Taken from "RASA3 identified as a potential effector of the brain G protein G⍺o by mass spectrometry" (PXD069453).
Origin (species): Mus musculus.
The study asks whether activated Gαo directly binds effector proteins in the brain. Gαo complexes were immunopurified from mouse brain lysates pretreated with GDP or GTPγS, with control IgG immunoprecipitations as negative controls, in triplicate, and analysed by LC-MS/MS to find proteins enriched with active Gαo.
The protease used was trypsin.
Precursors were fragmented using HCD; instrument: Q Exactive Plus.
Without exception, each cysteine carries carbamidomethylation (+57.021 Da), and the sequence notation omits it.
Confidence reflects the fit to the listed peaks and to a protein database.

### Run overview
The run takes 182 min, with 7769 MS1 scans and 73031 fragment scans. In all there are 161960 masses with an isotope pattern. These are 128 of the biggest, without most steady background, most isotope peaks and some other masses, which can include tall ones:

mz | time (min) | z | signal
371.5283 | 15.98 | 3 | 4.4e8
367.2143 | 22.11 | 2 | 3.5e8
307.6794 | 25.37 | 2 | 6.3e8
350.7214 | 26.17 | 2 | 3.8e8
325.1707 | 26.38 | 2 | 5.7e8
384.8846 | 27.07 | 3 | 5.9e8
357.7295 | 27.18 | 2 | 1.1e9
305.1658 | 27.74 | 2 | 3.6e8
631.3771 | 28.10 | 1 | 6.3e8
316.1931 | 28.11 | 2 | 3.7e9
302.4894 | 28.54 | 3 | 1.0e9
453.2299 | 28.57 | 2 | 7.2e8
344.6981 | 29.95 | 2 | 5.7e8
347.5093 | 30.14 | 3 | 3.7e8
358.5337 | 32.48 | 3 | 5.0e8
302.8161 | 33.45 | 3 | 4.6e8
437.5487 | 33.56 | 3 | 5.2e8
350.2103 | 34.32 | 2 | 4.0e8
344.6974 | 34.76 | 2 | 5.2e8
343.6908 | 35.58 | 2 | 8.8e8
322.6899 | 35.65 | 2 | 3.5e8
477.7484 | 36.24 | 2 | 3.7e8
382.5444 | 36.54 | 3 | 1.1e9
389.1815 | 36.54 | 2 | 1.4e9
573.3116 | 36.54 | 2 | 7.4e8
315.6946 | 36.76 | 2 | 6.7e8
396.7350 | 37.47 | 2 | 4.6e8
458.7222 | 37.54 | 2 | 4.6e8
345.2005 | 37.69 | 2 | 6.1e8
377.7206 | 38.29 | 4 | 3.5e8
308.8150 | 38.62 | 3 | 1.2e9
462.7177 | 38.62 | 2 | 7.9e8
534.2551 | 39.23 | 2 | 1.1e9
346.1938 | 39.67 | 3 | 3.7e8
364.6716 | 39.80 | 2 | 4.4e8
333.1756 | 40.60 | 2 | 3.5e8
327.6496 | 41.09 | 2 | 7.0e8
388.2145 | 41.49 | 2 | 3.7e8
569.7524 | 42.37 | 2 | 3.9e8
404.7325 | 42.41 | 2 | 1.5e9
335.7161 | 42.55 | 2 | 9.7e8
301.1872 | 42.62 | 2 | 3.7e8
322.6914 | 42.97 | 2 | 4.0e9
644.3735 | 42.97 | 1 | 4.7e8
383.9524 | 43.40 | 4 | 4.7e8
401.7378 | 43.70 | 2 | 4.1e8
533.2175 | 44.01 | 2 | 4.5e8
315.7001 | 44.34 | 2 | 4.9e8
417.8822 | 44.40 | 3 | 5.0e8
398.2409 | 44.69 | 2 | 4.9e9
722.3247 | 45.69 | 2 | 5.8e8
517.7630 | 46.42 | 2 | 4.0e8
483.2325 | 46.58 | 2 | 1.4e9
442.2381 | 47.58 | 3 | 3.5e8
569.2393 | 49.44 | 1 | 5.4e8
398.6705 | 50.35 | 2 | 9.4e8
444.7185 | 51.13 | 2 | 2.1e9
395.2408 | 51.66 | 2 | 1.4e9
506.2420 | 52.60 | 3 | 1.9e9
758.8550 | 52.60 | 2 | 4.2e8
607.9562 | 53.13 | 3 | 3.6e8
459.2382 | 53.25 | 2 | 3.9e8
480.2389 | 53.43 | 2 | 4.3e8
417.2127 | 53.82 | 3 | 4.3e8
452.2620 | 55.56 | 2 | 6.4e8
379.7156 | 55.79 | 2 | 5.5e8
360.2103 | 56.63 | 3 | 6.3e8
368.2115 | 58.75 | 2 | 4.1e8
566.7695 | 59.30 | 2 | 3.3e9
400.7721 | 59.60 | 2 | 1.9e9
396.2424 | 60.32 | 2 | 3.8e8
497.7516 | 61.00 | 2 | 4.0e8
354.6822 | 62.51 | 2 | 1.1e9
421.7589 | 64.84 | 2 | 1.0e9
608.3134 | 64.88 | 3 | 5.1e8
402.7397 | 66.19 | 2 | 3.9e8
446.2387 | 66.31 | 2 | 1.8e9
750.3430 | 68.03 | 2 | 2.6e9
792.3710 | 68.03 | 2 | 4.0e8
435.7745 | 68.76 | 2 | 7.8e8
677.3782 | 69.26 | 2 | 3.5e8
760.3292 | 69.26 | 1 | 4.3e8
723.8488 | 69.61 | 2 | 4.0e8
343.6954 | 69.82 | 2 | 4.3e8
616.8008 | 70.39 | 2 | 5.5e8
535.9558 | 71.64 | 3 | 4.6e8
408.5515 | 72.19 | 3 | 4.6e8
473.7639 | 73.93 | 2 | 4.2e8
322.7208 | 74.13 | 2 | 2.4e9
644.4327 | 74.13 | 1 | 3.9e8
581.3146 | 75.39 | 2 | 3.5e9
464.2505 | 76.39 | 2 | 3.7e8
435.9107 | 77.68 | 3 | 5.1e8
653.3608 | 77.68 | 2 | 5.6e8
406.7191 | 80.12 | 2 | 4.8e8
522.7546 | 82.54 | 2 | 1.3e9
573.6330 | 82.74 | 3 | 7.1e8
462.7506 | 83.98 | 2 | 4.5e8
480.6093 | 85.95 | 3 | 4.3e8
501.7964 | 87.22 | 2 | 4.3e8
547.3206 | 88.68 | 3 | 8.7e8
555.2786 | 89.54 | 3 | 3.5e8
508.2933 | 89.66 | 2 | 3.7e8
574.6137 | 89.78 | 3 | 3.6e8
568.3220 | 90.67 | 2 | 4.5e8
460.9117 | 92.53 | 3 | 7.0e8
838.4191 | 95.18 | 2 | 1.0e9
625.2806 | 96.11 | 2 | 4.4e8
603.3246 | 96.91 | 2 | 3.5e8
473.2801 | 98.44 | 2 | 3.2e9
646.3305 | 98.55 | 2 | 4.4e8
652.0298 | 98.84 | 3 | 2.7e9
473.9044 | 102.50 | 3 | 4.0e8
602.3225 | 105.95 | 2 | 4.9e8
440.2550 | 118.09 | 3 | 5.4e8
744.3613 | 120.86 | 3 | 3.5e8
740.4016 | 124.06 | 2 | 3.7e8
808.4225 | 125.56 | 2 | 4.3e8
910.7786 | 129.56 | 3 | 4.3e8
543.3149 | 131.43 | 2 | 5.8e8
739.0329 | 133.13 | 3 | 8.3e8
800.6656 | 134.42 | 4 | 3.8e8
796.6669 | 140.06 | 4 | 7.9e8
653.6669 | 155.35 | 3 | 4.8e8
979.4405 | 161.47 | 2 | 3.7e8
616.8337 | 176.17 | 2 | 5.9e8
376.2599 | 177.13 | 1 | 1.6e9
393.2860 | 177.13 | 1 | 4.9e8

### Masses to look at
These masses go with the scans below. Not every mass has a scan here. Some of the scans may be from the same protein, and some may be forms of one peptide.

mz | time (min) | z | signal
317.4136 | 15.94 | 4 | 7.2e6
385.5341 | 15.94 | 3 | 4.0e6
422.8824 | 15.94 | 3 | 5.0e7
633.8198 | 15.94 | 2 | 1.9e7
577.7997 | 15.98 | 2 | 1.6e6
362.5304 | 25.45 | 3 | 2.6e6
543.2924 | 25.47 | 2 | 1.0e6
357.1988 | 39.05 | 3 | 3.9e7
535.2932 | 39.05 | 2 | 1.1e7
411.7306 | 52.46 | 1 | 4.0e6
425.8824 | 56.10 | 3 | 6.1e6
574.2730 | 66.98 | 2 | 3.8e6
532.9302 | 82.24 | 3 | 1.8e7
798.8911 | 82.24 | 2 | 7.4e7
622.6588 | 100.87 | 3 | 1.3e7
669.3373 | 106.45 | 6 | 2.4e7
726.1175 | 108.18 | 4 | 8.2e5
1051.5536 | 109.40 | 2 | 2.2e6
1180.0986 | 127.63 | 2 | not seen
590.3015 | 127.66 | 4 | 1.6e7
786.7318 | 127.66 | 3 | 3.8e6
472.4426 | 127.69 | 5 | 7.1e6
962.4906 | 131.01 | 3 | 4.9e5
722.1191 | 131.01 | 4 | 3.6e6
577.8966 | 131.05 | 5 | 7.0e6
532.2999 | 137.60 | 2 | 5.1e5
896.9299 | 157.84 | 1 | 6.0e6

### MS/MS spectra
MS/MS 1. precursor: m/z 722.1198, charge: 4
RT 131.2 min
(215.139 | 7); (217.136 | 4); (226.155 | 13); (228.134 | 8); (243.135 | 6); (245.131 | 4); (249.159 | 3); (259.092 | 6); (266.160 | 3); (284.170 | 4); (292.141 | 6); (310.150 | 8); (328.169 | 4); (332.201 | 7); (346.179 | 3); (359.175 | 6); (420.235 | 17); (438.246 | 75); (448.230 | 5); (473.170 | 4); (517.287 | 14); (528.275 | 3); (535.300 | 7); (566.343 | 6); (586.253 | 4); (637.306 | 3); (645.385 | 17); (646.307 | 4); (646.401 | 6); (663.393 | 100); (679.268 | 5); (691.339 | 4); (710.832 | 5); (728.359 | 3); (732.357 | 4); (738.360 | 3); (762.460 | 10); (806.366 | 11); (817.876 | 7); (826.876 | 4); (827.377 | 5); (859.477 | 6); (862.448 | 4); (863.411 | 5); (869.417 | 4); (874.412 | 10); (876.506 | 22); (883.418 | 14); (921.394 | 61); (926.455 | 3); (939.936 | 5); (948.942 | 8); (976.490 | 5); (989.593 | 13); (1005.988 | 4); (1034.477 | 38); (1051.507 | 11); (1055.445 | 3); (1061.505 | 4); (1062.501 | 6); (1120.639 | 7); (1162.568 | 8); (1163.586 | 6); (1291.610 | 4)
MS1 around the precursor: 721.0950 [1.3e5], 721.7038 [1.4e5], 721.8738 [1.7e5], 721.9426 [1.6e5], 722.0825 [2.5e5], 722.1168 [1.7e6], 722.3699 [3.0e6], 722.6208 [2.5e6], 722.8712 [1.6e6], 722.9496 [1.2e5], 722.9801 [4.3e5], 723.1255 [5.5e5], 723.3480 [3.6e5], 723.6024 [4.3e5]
Proposed peptides:
#1 LEERYDDLKEEMTLMLNVPKPGHK	0.99
Protein: Unconventional myosin-Va (Myo5a, Q99104)
Labelled peaks: y2 at 284.17, y4 at 438.25, y5 at 566.34, y6 at 663.39, y6++ at 332.20, y7 at 762.46, y8 at 876.51, y9 at 989.59, y10 at 1120.64, y15++ at 862.45, b2 at 243.14, b4 at 528.28, b5 at 691.34, b5++ at 346.18, b6 at 806.37, b7 at 921.39, b8 at 1034.48, b9 at 1162.57, b10 at 1291.61, b10++ at 646.31, b11++ at 710.83, b13++ at 826.88, b14++ at 883.42, b15++ at 948.94, b17++ at 1062.50, y2-H2O at 266.16, y4-H2O at 420.24, y8-NH3 at 859.48, b10-H2O++ at 637.31, b13-H2O++ at 817.88, b14-H2O++ at 874.41, b15-H2O++ at 939.94, a2 at 215.14, int LM-CO at 217.14, int PK at 226.16, int LN at 228.13, int LM at 245.13, int EE at 259.09, int PGH at 292.14, int MLN at 359.18, int PKPGH at 517.29, b13++ isotope at 827.38

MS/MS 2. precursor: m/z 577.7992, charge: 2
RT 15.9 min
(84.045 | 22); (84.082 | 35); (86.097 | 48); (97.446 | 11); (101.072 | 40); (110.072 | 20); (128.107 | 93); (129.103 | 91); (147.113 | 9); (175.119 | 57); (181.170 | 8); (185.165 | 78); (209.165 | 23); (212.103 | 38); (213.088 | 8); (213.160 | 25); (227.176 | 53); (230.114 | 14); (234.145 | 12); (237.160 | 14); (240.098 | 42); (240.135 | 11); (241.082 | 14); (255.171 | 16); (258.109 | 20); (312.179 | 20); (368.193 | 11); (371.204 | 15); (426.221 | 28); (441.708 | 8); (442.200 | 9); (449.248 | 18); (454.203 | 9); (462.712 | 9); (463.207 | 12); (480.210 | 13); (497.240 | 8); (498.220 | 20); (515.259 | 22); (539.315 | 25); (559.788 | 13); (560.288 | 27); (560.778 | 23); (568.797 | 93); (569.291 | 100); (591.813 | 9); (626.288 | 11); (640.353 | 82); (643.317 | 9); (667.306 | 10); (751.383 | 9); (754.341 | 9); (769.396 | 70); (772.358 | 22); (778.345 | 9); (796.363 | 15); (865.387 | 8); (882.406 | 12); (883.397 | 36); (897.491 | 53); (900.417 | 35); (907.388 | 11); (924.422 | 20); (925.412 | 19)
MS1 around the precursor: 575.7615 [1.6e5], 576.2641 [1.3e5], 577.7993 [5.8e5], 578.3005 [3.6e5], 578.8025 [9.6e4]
Proposed peptides:
#1 QEKETLNHR	0.99
Protein: Unconventional myosin-Va (Myo5a, Q99104)
Labelled peaks: y1 at 175.12, y2 at 312.18, y3 at 426.22, y5 at 640.35, y6 at 769.40, y7 at 897.49, y7++ at 449.25, b2 at 258.11, y6-H2O at 751.38, b2-H2O at 240.10, b2-NH3 at 241.08, b3-H2O at 368.19, b4-H2O at 497.24, b4-NH3 at 498.22, a1 at 101.07, a2 at 230.11, prec-H2O++ at 568.80, prec-NH3++ at 569.29, imm(E-H2O) at 84.05, imm(K-NH3) at 84.08, imm(L/I) at 86.10, imm(H) at 110.07

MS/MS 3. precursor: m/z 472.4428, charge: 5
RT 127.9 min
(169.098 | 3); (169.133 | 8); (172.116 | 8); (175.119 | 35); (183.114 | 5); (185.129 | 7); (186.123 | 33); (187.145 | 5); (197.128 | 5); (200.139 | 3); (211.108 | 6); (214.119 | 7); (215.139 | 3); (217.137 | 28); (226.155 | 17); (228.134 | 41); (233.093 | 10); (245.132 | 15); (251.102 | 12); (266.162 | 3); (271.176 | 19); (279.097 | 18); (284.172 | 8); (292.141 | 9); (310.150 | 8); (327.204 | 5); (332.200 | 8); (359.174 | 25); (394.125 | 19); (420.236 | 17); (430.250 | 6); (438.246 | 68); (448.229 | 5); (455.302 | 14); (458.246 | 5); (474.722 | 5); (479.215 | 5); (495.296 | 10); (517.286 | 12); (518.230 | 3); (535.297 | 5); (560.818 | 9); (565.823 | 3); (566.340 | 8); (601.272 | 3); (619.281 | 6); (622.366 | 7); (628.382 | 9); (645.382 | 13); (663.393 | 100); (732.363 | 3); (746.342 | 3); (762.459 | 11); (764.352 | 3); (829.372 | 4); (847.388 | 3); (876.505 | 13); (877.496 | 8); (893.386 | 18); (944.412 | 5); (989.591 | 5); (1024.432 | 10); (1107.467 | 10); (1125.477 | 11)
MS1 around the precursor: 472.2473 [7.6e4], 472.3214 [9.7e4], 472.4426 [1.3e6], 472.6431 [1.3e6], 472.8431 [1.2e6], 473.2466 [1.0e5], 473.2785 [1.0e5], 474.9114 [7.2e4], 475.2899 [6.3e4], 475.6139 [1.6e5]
Against scan 1, this peptide measures about 527.27 Da lighter. Shared peaks include scan 1's y2, y4, y5, y6, y6++, y7, y8 and y9. Shifted by that mass: scan 1's b6 to 279.10 (b2 here), b7 to 394.13 (b3 here), b10 to 764.35 (b6 here).
Proposed peptides:
#1 YDDLKEEMTLMLNVPKPGHK	0.99
Protein: Unconventional myosin-Va (Myo5a, Q99104)
Labelled peaks: y2 at 284.17, y4 at 438.25, y5 at 566.34, y6 at 663.39, y6++ at 332.20, y7 at 762.46, y8 at 876.51, y9 at 989.59, y9++ at 495.30, y10++ at 560.82, b2 at 279.10, b3 at 394.13, b6 at 764.35, b7 at 893.39, b8 at 1024.43, b9 at 1125.48, y2-H2O at 266.16, y4-H2O at 420.24, y8-NH3++ at 430.25, b6-H2O at 746.34, b9-H2O at 1107.47, a2 at 251.10, int VP-CO at 169.13, int NV-CO at 186.12, int TL-CO at 187.15, int VP at 197.13, int LN-CO at 200.14, int NV at 214.12, int TL at 215.14, int LM-CO at 217.14, int PK at 226.16, int LN at 228.13, int LM at 245.13, int PGH at 292.14, int LNV at 327.20, int MLN at 359.17, int MLNV at 458.25, int PKPGH at 517.29, int KEEM at 518.23

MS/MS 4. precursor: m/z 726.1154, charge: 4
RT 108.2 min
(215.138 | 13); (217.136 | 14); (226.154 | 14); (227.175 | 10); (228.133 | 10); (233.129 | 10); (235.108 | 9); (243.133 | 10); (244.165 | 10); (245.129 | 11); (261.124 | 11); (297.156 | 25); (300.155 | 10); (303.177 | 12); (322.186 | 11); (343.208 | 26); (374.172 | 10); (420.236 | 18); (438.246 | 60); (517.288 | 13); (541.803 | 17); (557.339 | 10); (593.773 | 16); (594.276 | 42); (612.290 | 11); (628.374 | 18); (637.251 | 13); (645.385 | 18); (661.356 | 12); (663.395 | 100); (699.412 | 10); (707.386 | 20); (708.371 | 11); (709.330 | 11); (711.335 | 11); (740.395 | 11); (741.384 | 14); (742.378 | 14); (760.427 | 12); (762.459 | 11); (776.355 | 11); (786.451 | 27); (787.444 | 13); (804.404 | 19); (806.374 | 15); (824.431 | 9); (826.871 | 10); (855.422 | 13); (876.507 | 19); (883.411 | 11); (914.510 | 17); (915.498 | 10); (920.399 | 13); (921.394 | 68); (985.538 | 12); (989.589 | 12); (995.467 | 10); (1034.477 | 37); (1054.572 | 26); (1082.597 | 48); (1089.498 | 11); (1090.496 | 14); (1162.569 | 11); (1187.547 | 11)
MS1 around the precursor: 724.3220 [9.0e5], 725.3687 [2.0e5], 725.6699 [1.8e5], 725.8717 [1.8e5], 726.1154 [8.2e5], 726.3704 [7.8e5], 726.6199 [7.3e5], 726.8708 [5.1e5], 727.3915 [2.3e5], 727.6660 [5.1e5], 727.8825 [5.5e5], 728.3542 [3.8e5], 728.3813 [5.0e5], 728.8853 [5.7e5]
Relative to scan 1, the neutral mass is about 15.98 Da heavier. Shared peaks include scan 1's b9, b13++, b14++, y4, y6, y7, y8 and y9.
Proposed peptides:
#1 LEERYDDLKEEMTLM(ox)LNVPKPGHK	0.99
Protein: Unconventional myosin-Va (Myo5a, Q99104)
Labelled peaks: y4 at 438.25, y6 at 663.40, y7 at 762.46, y8 at 876.51, y9 at 989.59, b2 at 243.13, b6 at 806.37, b7 at 921.39, b8 at 1034.48, b9 at 1162.57, b12++ at 776.36, b13++ at 826.87, b14++ at 883.41, y4-H2O at 420.24, a2 at 215.14, int PKPGH at 517.29

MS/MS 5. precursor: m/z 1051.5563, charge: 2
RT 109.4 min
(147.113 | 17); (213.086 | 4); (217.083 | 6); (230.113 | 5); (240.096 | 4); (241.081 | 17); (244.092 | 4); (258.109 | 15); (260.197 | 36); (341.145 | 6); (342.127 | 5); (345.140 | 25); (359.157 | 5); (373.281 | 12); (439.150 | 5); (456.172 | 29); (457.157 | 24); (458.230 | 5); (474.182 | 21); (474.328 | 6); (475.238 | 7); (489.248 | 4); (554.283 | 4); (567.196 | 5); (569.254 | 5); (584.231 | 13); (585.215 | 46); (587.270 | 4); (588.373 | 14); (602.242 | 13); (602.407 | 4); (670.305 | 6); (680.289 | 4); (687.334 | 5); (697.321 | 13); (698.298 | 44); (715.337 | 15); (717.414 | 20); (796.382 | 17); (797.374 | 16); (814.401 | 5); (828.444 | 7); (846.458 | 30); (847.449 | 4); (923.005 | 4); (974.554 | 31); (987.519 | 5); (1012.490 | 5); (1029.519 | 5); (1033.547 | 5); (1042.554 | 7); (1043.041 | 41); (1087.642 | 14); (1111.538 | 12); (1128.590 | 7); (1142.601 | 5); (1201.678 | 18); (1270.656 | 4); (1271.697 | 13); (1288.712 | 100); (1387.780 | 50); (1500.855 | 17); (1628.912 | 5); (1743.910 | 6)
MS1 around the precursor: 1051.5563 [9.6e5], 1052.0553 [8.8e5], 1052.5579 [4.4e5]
Proposed peptides:
#1 QETDQLVSNLKEENTLLK	0.99
Protein: Unconventional myosin-Va (Myo5a, Q99104)
Labelled peaks: y1 at 147.11, y2 at 260.20, y3 at 373.28, y4 at 474.33, y5 at 588.37, y6 at 717.41, y7 at 846.46, y8 at 974.55, y9 at 1087.64, y10 at 1201.68, y11 at 1288.71, y12 at 1387.78, y13 at 1500.86, y14 at 1628.91, y16++ at 923.01, y17++ at 987.52, b2 at 258.11, b3 at 359.16, b4 at 474.18, b5 at 602.24, b7 at 814.40, y7-H2O at 828.44, y11-NH3 at 1271.70, b2-H2O at 240.10, b2-NH3 at 241.08, b3-H2O at 341.15, b3-NH3 at 342.13, b4-H2O at 456.17, b4-NH3 at 457.16, b5-H2O at 584.23, b5-NH3 at 585.22, b6-H2O at 697.32, b6-NH3 at 698.30, b7-H2O at 796.38, b7-NH3 at 797.37, b10-NH3 at 1111.54, a2 at 230.11, prec-H2O++ at 1042.55, prec-NH3++ at 1043.04, int TD at 217.08, int DQ at 244.09, int TDQ at 345.14

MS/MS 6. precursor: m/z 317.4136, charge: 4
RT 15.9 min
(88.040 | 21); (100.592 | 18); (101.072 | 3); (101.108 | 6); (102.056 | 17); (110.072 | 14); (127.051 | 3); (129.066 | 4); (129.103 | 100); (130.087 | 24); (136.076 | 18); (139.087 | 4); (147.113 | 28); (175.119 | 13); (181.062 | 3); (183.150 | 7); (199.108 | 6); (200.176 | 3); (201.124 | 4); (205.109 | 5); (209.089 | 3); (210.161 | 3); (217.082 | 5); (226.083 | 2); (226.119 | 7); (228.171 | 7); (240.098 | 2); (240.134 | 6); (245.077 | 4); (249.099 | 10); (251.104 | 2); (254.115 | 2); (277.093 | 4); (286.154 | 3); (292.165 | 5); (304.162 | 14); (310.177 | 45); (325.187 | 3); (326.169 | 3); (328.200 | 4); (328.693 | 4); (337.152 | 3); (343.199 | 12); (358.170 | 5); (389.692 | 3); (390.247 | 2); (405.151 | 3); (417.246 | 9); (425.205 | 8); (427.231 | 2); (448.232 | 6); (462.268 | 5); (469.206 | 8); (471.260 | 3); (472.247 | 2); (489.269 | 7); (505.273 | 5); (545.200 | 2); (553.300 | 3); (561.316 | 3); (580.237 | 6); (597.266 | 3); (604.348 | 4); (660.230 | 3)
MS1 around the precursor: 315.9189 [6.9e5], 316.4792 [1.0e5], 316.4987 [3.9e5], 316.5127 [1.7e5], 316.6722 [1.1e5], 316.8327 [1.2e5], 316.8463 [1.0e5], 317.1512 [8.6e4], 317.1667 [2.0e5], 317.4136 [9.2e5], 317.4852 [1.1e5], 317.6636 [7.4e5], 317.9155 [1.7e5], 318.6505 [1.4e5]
Proposed peptides:
#1 KVDEQNKDYK	0.99
Protein: Unconventional myosin-Va (Myo5a, Q99104)
Labelled peaks: y1 at 147.11, y2 at 310.18, y3 at 425.21, y4 at 553.30, b2 at 228.17, b3 at 343.20, y1-H2O at 129.10, y1-NH3 at 130.09, y2-H2O at 292.17, y6-NH3++ at 389.69, b2-H2O at 210.16, b3-H2O at 325.19, b3-NH3 at 326.17, a1 at 101.11, a2 at 200.18, imm(D) at 88.04, imm(Q) at 101.07, imm(E) at 102.06, imm(Y) at 136.08

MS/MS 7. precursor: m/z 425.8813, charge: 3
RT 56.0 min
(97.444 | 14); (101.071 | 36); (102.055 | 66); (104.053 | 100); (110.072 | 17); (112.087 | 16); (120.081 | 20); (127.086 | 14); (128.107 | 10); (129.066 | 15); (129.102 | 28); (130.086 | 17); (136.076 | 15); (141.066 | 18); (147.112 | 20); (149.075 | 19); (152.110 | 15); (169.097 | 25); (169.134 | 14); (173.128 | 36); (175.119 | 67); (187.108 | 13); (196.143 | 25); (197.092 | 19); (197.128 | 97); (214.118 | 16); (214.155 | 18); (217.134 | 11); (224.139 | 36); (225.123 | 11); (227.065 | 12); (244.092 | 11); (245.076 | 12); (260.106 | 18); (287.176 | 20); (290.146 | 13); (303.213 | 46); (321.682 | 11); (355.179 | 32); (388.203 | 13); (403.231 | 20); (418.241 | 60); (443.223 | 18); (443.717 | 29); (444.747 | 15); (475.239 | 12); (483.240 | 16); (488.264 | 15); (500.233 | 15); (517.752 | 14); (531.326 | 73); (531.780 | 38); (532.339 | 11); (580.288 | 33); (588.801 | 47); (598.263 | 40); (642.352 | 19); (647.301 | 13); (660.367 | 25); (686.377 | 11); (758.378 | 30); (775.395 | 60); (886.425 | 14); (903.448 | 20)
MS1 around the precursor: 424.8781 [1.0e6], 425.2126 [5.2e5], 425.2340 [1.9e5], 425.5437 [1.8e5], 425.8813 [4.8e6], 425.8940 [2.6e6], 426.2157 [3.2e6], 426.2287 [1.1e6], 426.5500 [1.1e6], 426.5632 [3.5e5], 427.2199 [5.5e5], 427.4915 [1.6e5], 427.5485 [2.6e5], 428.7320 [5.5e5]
Proposed peptides:
#1 QLMQDELDRK	0.90
Protein: Unconventional myosin-Va (Myo5a, Q99104)
Labelled peaks: y1 at 147.11, y2 at 303.21, y2++ at 152.11, y3 at 418.24, y4 at 531.33, y5 at 660.37, y6 at 775.40, y6++ at 388.20, y7 at 903.45, y8++ at 517.75, y1-H2O at 129.10, y1-NH3 at 130.09, y5-H2O at 642.35, y5-H2O++ at 321.68, y7-NH3 at 886.43, y7-H2O++ at 443.22, y7-NH3++ at 443.72, b2-H2O at 224.14, b2-NH3 at 225.12, b3-H2O at 355.18, b4-H2O at 483.24, b5-H2O at 598.26, a1 at 101.07, a2 at 214.16, int DE-H2O at 227.07, int QD at 244.09, int DE at 245.08, int MQ at 260.11, imm(E) at 102.06, imm(M) at 104.05, imm(R-NH3) at 112.09

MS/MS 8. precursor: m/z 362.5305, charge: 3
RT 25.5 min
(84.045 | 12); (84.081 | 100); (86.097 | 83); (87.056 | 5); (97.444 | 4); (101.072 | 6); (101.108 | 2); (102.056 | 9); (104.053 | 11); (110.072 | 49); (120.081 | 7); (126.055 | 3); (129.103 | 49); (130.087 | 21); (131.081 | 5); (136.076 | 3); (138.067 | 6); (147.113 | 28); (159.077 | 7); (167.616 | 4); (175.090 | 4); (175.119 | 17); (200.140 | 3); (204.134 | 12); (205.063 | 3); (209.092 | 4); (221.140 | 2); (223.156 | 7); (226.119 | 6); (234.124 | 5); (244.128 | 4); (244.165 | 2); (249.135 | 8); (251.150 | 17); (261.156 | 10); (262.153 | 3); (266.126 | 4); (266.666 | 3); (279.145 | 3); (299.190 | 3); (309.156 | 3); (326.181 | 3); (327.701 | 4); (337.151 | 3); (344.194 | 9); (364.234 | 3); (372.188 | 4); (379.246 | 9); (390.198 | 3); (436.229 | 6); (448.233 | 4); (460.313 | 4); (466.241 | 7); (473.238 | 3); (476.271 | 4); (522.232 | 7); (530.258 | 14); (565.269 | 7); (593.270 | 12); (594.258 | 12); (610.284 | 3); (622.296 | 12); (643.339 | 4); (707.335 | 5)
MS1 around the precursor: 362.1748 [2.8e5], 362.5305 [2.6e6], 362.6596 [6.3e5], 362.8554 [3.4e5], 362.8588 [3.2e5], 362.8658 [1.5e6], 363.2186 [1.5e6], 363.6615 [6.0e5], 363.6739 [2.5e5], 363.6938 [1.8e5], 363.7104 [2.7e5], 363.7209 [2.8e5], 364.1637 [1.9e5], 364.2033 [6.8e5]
Proposed peptides:
#1 KLHIGM(ox)ENK	0.99
Protein: Unconventional myosin-Va (Myo5a, Q99104)
Labelled peaks: y1 at 147.11, y2 at 261.16, y2++ at 131.08, y3 at 390.20, y5 at 594.26, y6 at 707.34, b3 at 379.25, y1-H2O at 129.10, y1-NH3 at 130.09, y2-NH3 at 244.13, y3-H2O at 372.19, y4-CH4SO at 473.24, y5-CH4SO at 530.26, y6-CH4SO at 643.34, b5-NH3++ at 266.67, a1 at 101.11, int LHI at 364.23, imm(E-H2O) at 84.05, imm(K-NH3) at 84.08, imm(L/I) at 86.10, imm(N) at 87.06, imm(E) at 102.06, imm(M) at 104.05, imm(H) at 110.07

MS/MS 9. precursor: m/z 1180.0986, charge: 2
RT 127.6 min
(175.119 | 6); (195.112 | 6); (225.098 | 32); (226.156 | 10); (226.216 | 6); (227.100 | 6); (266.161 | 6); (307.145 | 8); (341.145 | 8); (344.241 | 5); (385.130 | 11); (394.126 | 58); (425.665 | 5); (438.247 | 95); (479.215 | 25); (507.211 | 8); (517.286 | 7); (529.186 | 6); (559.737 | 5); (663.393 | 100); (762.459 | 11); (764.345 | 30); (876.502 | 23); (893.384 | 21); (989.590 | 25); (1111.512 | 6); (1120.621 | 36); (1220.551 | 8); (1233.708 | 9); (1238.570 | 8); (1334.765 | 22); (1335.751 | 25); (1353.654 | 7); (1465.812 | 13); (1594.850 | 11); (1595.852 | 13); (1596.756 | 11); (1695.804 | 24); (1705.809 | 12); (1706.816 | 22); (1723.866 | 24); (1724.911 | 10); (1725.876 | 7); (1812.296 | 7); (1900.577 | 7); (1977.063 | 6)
Proposed peptides:
#1 YDDLKEEMTLMLNVPKPGHK via the M+1 peak	0.99
Protein: Unconventional myosin-Va (Myo5a, Q99104)
Labelled peaks: y4 at 438.25, y6 at 663.39, y7 at 762.46, y8 at 876.50, y9 at 989.59, y10 at 1120.62, y11 at 1233.71, y12 at 1334.77, y13 at 1465.81, y14 at 1594.85, y15 at 1723.87, b3 at 394.13, b4 at 507.21, b6 at 764.35, b7 at 893.38, b10 at 1238.57, b13 at 1596.76, b14 at 1695.80, y2-H2O at 266.16, b10-H2O at 1220.55, a4 at 479.22, int PK at 226.16, int PKPGH at 517.29, y14 isotope at 1595.85

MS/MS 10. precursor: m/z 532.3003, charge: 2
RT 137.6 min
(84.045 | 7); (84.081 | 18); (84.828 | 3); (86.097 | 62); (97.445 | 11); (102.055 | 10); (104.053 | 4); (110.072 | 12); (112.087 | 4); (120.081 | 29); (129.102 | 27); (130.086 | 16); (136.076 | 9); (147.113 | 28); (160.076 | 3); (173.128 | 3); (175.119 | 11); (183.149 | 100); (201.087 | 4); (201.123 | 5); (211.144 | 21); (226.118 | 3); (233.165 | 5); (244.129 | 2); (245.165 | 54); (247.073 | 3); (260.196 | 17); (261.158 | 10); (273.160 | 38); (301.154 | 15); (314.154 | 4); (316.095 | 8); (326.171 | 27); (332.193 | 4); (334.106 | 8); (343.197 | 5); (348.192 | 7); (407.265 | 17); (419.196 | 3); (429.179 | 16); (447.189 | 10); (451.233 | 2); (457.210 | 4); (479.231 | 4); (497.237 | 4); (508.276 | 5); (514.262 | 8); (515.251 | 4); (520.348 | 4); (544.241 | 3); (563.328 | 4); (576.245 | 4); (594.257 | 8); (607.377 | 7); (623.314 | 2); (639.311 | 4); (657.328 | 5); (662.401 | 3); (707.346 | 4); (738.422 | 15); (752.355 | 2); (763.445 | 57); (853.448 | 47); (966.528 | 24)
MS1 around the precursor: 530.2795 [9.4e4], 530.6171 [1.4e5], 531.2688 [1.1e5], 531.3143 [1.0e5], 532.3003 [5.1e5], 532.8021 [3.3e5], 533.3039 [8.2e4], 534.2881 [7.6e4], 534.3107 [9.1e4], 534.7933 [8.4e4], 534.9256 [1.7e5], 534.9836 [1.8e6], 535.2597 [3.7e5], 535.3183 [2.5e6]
Proposed peptides:
#1 PLDMSLFLK	0.90
Protein: Unconventional myosin-Va (Myo5a, Q99104)
Labelled peaks: y1 at 147.11, y2 at 260.20, y3 at 407.27, y4 at 520.35, y5 at 607.38, y6 at 738.42, y7 at 853.45, y8 at 966.53, b2 at 211.14, b3 at 326.17, b4 at 457.21, b5 at 544.24, b6 at 657.33, y1-H2O at 129.10, y1-NH3 at 130.09, b6-H2O at 639.31, a2 at 183.15, int SL-CO at 173.13, int SL at 201.12, int LF-CO at 233.17, int DM at 247.07, int LF at 261.16, int DMS-H2O at 316.10, int DMS at 334.11, int SLF at 348.19, int LDMS at 447.19, int MSLF at 479.23, imm(K-NH3) at 84.08, imm(L/I) at 86.10, imm(M) at 104.05, imm(F) at 120.08

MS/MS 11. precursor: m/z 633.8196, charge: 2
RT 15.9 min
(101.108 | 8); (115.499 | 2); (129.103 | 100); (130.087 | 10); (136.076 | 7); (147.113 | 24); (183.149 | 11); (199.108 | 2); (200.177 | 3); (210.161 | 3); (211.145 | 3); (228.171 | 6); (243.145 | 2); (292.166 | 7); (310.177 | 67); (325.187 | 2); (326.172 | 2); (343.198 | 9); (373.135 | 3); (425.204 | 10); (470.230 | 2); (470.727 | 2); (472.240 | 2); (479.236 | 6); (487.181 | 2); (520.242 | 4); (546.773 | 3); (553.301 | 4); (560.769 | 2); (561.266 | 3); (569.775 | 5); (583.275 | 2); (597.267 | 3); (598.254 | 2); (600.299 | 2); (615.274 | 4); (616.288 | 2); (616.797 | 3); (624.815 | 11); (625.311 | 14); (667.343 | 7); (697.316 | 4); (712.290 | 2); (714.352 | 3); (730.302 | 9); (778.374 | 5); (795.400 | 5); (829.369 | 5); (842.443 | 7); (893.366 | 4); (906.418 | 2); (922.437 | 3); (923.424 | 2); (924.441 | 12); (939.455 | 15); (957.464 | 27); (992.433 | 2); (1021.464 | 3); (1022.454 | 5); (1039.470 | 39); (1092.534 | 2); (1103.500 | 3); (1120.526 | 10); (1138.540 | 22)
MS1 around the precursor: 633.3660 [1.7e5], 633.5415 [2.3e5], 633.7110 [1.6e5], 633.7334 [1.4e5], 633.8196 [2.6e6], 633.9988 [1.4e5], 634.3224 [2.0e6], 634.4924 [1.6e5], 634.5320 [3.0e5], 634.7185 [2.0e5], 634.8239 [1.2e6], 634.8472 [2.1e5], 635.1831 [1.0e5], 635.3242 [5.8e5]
The same neutral mass as scan 6, at another charge and at about the same time. The peaks in common include scan 6's b2, b3, y1, y2, y3 and y4.
Proposed peptides:
#1 KVDEQNKDYK	0.99
Protein: Unconventional myosin-Va (Myo5a, Q99104)
Labelled peaks: y1 at 147.11, y2 at 310.18, y3 at 425.20, y4 at 553.30, y5 at 667.34, y6 at 795.40, y7 at 924.44, y8 at 1039.47, y8++ at 520.24, y9 at 1138.54, y9++ at 569.78, b2 at 228.17, b3 at 343.20, b4 at 472.24, b5 at 600.30, b7 at 842.44, b8 at 957.46, b8++ at 479.24, b9 at 1120.53, b9++ at 560.77, y1-H2O at 129.10, y1-NH3 at 130.09, y2-H2O at 292.17, y6-NH3 at 778.37, y8-H2O at 1021.46, y8-NH3 at 1022.45, y9-NH3++ at 561.27, b2-H2O at 210.16, b2-NH3 at 211.15, b3-H2O at 325.19, b3-NH3 at 326.17, b5-NH3 at 583.28, b6-NH3 at 697.32, b8-H2O at 939.46, b8-H2O++ at 470.23, b8-NH3++ at 470.73, b9-NH3 at 1103.50, a1 at 101.11, a2 at 200.18, a9 at 1092.53, prec-H2O++ at 624.82, prec-NH3++ at 625.31, int NK at 243.15, int DEQ at 373.14, int DEQN at 487.18, imm(Y) at 136.08

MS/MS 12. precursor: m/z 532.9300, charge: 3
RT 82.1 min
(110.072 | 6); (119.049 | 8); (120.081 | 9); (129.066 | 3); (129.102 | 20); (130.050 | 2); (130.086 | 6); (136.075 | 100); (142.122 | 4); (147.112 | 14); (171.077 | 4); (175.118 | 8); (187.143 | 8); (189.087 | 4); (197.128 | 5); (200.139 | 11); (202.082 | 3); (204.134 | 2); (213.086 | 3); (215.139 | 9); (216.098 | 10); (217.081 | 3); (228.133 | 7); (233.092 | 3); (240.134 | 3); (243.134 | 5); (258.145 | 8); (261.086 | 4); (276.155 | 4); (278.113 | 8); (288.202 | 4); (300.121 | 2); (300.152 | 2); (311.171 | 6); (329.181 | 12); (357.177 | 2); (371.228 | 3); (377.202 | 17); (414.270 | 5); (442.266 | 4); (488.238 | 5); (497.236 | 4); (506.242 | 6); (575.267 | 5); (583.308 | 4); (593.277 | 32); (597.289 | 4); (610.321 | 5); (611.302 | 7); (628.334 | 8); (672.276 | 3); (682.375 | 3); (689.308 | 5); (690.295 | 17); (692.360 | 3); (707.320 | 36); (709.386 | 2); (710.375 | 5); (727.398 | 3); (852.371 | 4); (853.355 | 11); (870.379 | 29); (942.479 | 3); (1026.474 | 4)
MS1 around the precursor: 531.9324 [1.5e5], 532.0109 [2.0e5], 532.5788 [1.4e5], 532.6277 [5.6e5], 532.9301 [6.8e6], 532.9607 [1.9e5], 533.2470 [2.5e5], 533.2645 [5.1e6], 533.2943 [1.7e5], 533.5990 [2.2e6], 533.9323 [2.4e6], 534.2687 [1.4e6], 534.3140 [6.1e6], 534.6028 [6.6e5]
Proposed peptides:
#1 LTNLEGVYNSETEK	0.99
Protein: Unconventional myosin-Va (Myo5a, Q99104)
Labelled peaks: y1 at 147.11, y2 at 276.16, y3 at 377.20, y4 at 506.24, y5 at 593.28, y6 at 707.32, y7 at 870.38, y9 at 1026.47, b2 at 215.14, b3 at 329.18, b4 at 442.27, b6 at 628.33, b7 at 727.40, y1-H2O at 129.10, y1-NH3 at 130.09, y2-H2O at 258.15, y4-H2O at 488.24, y5-H2O at 575.27, y6-H2O at 689.31, y6-NH3 at 690.30, y7-H2O at 852.37, y7-NH3 at 853.36, b2-H2O at 197.13, b3-H2O at 311.17, b6-H2O at 610.32, b6-NH3 at 611.30, b7-H2O at 709.39, b7-NH3 at 710.38, a2 at 187.14, a4 at 414.27, int SE-CO at 189.09, int NL-CO at 200.14, int NS at 202.08, int TN at 216.10, int SE at 217.08, int NL at 228.13, int LE at 243.13, int YN at 278.11, int NLE at 357.18, imm(Y) at 136.08

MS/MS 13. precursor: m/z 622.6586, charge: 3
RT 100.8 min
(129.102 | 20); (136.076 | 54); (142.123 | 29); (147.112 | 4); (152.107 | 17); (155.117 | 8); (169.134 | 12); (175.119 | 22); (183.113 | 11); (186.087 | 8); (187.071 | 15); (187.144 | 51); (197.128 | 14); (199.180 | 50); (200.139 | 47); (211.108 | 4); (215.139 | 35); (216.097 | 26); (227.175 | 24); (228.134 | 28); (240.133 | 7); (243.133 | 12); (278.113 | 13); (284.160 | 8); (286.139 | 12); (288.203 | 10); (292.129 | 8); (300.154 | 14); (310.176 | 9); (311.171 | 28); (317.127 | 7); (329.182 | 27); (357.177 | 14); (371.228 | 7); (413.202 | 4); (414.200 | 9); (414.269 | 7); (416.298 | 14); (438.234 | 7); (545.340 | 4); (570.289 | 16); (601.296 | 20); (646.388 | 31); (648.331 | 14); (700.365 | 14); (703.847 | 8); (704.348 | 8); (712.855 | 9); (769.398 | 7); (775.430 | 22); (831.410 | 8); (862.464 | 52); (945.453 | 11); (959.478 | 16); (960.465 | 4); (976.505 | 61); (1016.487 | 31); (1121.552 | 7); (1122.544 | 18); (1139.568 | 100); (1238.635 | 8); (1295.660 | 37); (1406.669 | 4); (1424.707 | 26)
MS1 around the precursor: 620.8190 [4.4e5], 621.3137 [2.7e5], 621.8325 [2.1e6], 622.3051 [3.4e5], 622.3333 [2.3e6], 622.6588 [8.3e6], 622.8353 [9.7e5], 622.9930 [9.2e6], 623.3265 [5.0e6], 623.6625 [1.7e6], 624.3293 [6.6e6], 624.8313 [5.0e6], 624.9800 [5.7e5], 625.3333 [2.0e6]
Against scan 12, the neutral mass is about 269.19 Da heavier. Shared peaks include scan 12's b2 and b3. Shifted by that mass: scan 12's y1 to 416.30 (y3 here), y2 to 545.34 (y4 here), y3 to 646.39 (y5 here), y4 to 775.43 (y6 here), y5 to 862.46 (y7 here).
Proposed peptides:
#1 LTNLEGVYNSETEKLR	0.99
Protein: Unconventional myosin-Va (Myo5a, Q99104)
Labelled peaks: y1 at 175.12, y2 at 288.20, y3 at 416.30, y4 at 545.34, y5 at 646.39, y6 at 775.43, y7 at 862.46, y8 at 976.51, y9 at 1139.57, y9++ at 570.29, y10 at 1238.64, y11 at 1295.66, y11++ at 648.33, y12 at 1424.71, y12++ at 712.86, y13++ at 769.40, b2 at 215.14, b3 at 329.18, y3-NH3++ at 200.14, y8-NH3 at 959.48, y9-H2O at 1121.55, y9-NH3 at 1122.54, y12-H2O++ at 703.85, b2-H2O at 197.13, b3-H2O at 311.17, a2 at 187.14, int EG at 187.07, int TN at 216.10, int NL at 228.13, int LE at 243.13, int YN at 278.11, int EGV at 286.14, int LEG at 300.15, int NLE at 357.18, int EKL at 371.23, int NLEG at 414.20, imm(Y) at 136.08, y12-H2O++ isotope at 704.35
Apparently also in the isolation window: LLANMVYQYK, charge 2, m/z 621.83; its peaks: y1 at 147.11, b2 at 227.18, y2 at 310.18, y3 at 438.23, y4 at 601.30, y5 at 700.37, y6 at 831.41, y7 at 945.45, y8 at 1016.49

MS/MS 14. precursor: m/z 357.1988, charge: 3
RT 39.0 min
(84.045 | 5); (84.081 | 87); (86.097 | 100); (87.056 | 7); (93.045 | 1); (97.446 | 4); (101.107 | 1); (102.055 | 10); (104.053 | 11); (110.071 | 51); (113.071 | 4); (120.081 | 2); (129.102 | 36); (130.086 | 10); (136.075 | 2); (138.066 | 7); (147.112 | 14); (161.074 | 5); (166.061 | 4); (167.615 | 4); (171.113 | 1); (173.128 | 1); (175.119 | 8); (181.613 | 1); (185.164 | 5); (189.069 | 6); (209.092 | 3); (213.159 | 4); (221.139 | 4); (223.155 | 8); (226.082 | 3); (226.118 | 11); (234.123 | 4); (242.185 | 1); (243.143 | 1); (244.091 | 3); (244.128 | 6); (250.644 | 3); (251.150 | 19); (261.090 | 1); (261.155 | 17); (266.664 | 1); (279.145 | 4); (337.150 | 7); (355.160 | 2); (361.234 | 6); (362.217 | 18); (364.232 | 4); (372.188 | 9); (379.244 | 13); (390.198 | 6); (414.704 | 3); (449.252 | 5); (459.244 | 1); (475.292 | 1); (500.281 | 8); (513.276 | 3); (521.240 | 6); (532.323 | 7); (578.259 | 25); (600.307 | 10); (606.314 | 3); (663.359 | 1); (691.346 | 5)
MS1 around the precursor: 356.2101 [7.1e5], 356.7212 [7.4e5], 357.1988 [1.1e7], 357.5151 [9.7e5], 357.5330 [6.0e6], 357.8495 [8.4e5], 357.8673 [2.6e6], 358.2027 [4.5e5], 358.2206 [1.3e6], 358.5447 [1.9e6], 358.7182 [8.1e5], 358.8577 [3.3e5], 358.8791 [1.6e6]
Against scan 8, this peptide measures about 16.00 Da lighter. The peaks in common include that scan's b3, y1, y2 and y3. Moved by the same mass: scan 8's y5 to 578.26, y6 to 691.35.
Proposed peptides:
#1 KLHIGMENK	0.99
Protein: Unconventional myosin-Va (Myo5a, Q99104)
Labelled peaks: y1 at 147.11, y2 at 261.16, y3 at 390.20, y4 at 521.24, y5 at 578.26, y6 at 691.35, y7++ at 414.70, b2 at 242.19, b3 at 379.24, y1-H2O at 129.10, y1-NH3 at 130.09, y2-H2O at 243.14, y2-NH3 at 244.13, y3-H2O at 372.19, b3-H2O at 361.23, b3-NH3 at 362.22, b3-NH3++ at 181.61, b5-NH3 at 532.32, b5-NH3++ at 266.66, b6-NH3 at 663.36, a1 at 101.11, int GM-CO at 161.07, int IG at 171.11, int GM at 189.07, int LH-CO at 223.16, int EN-H2O at 226.08, int EN at 244.09, int LH at 251.15, int ME at 261.09, int LHI at 364.23, imm(E-H2O) at 84.05, imm(K-NH3) at 84.08, imm(L/I) at 86.10, imm(N) at 87.06, imm(E) at 102.06, imm(M) at 104.05, imm(H) at 110.07

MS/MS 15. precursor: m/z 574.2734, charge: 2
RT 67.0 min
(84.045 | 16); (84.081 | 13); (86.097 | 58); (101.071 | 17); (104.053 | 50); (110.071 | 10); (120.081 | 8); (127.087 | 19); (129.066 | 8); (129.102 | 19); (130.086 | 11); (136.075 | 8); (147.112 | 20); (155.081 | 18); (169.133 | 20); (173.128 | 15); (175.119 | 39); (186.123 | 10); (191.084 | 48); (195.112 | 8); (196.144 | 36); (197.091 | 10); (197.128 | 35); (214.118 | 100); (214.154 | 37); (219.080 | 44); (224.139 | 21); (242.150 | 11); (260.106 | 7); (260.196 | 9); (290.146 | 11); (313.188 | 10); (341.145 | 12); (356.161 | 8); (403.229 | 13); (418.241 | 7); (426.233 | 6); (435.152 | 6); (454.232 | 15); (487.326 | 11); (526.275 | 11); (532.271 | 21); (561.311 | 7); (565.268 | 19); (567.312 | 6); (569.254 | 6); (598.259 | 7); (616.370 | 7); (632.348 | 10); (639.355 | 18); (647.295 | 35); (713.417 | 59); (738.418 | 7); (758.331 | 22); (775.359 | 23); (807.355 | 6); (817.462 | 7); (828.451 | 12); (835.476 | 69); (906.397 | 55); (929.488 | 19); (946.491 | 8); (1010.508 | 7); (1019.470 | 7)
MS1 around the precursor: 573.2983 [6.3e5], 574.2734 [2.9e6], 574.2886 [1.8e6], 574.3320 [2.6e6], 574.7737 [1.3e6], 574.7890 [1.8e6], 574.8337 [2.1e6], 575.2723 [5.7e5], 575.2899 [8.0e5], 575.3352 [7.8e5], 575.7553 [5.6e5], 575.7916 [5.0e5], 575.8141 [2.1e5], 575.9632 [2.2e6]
Relative to scan 7, this peptide measures about 128.09 Da lighter. Moved by the same mass: scan 7's y2 to 175.12 (y1 here), y3 to 290.15 (y2 here), y4 to 403.23 (y3 here), y5 to 532.27 (y4 here), y6 to 647.30 (y5 here).
Proposed peptides:
#1 QLMQDELDR	0.99
Protein: Unconventional myosin-Va (Myo5a, Q99104)
Labelled peaks: y1 at 175.12, y2 at 290.15, y3 at 403.23, y4 at 532.27, y5 at 647.30, y6 at 775.36, y7 at 906.40, b2 at 242.15, y6-NH3 at 758.33, b2-H2O at 224.14, b3-NH3 at 356.16, b5-H2O at 598.26, a1 at 101.07, a2 at 214.15, prec-H2O++ at 565.27, imm(E-H2O) at 84.05, imm(L/I) at 86.10, imm(M) at 104.05
Apparently also in the isolation window: M(ox)ATDPENIIK, charge 2, m/z 574.29; its peaks: y1 at 147.11, b2 at 219.08, y2 at 260.20, b4 at 435.15, y4 at 487.33, y5 at 616.37, y6 at 713.42, y8 at 929.49

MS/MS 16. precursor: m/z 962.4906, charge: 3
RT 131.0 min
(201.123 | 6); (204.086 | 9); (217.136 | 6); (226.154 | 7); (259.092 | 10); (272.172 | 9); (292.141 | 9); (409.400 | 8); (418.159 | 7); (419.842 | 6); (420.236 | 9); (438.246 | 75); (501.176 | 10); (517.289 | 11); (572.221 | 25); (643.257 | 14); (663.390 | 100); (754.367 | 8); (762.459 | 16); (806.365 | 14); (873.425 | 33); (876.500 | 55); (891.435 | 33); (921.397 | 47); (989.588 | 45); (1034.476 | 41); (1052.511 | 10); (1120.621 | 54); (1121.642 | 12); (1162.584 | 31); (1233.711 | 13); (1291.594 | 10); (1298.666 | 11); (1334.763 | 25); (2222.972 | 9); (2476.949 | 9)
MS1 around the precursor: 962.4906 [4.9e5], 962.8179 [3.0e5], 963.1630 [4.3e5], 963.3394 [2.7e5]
Same neutral mass as scan 1, at another charge and at about the same time. The peaks in common include that scan's b9, b10, y4, y6, y7, y8, y9 and y10.
Proposed peptides:
#1 LEERYDDLKEEMTLMLNVPKPGHK	0.99
Protein: Unconventional myosin-Va (Myo5a, Q99104)
Labelled peaks: y4 at 438.25, y6 at 663.39, y7 at 762.46, y8 at 876.50, y9 at 989.59, y10 at 1120.62, y11 at 1233.71, y12 at 1334.76, b6 at 806.37, b7 at 921.40, b8 at 1034.48, b9 at 1162.58, b10 at 1291.59, y4-H2O at 420.24, int PK at 226.15, int EE at 259.09, int PGH at 292.14, int PKPGH at 517.29

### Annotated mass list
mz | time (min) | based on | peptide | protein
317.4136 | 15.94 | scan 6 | KVDEQNKDYK | Myo5a
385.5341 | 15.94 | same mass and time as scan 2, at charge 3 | QEKETLNHR | Myo5a
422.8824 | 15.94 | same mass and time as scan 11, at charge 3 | KVDEQNKDYK | Myo5a
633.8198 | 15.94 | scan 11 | KVDEQNKDYK | Myo5a
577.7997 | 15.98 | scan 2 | QEKETLNHR | Myo5a
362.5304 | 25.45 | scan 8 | KLHIGM(ox)ENK | Myo5a
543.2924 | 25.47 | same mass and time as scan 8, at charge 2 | KLHIGM(ox)ENK | Myo5a
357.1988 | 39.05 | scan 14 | KLHIGMENK | Myo5a
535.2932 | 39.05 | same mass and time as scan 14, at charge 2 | KLHIGMENK | Myo5a
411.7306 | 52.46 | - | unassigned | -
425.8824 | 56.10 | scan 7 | QLMQDELDRK | Myo5a
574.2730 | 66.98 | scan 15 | QLMQDELDR | Myo5a
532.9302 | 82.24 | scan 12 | LTNLEGVYNSETEK | Myo5a
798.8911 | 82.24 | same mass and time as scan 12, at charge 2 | LTNLEGVYNSETEK | Myo5a
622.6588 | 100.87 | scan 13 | LTNLEGVYNSETEKLR | Myo5a
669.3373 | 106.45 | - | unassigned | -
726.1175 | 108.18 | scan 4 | LEERYDDLKEEMTLM(ox)LNVPKPGHK | Myo5a
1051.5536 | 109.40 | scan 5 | QETDQLVSNLKEENTLLK | Myo5a
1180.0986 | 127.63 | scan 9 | YDDLKEEMTLMLNVPKPGHK via the M+1 peak | Myo5a
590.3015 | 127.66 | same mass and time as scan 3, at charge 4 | YDDLKEEMTLMLNVPKPGHK | Myo5a
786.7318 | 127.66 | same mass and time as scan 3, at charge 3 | YDDLKEEMTLMLNVPKPGHK | Myo5a
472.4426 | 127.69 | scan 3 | YDDLKEEMTLMLNVPKPGHK | Myo5a
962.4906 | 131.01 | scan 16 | LEERYDDLKEEMTLMLNVPKPGHK | Myo5a
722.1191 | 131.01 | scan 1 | LEERYDDLKEEMTLMLNVPKPGHK | Myo5a
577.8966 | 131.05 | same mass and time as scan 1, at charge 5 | LEERYDDLKEEMTLMLNVPKPGHK | Myo5a
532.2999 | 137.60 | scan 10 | PLDMSLFLK | Myo5a
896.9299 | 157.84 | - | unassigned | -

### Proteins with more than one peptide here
- Scans 1, 2, 3, 4, 5, 6, 7, 8, 9, 10, 11, 12, 13, 14, 15 and 16: 11 peptides of Unconventional myosin-Va (Myo5a, Q99104). These scans cover residues 920-928, 935-944, 950-965, 1018-1044, 1088-1111, 1149-1157 and 1170-1179 of its 1853 residues.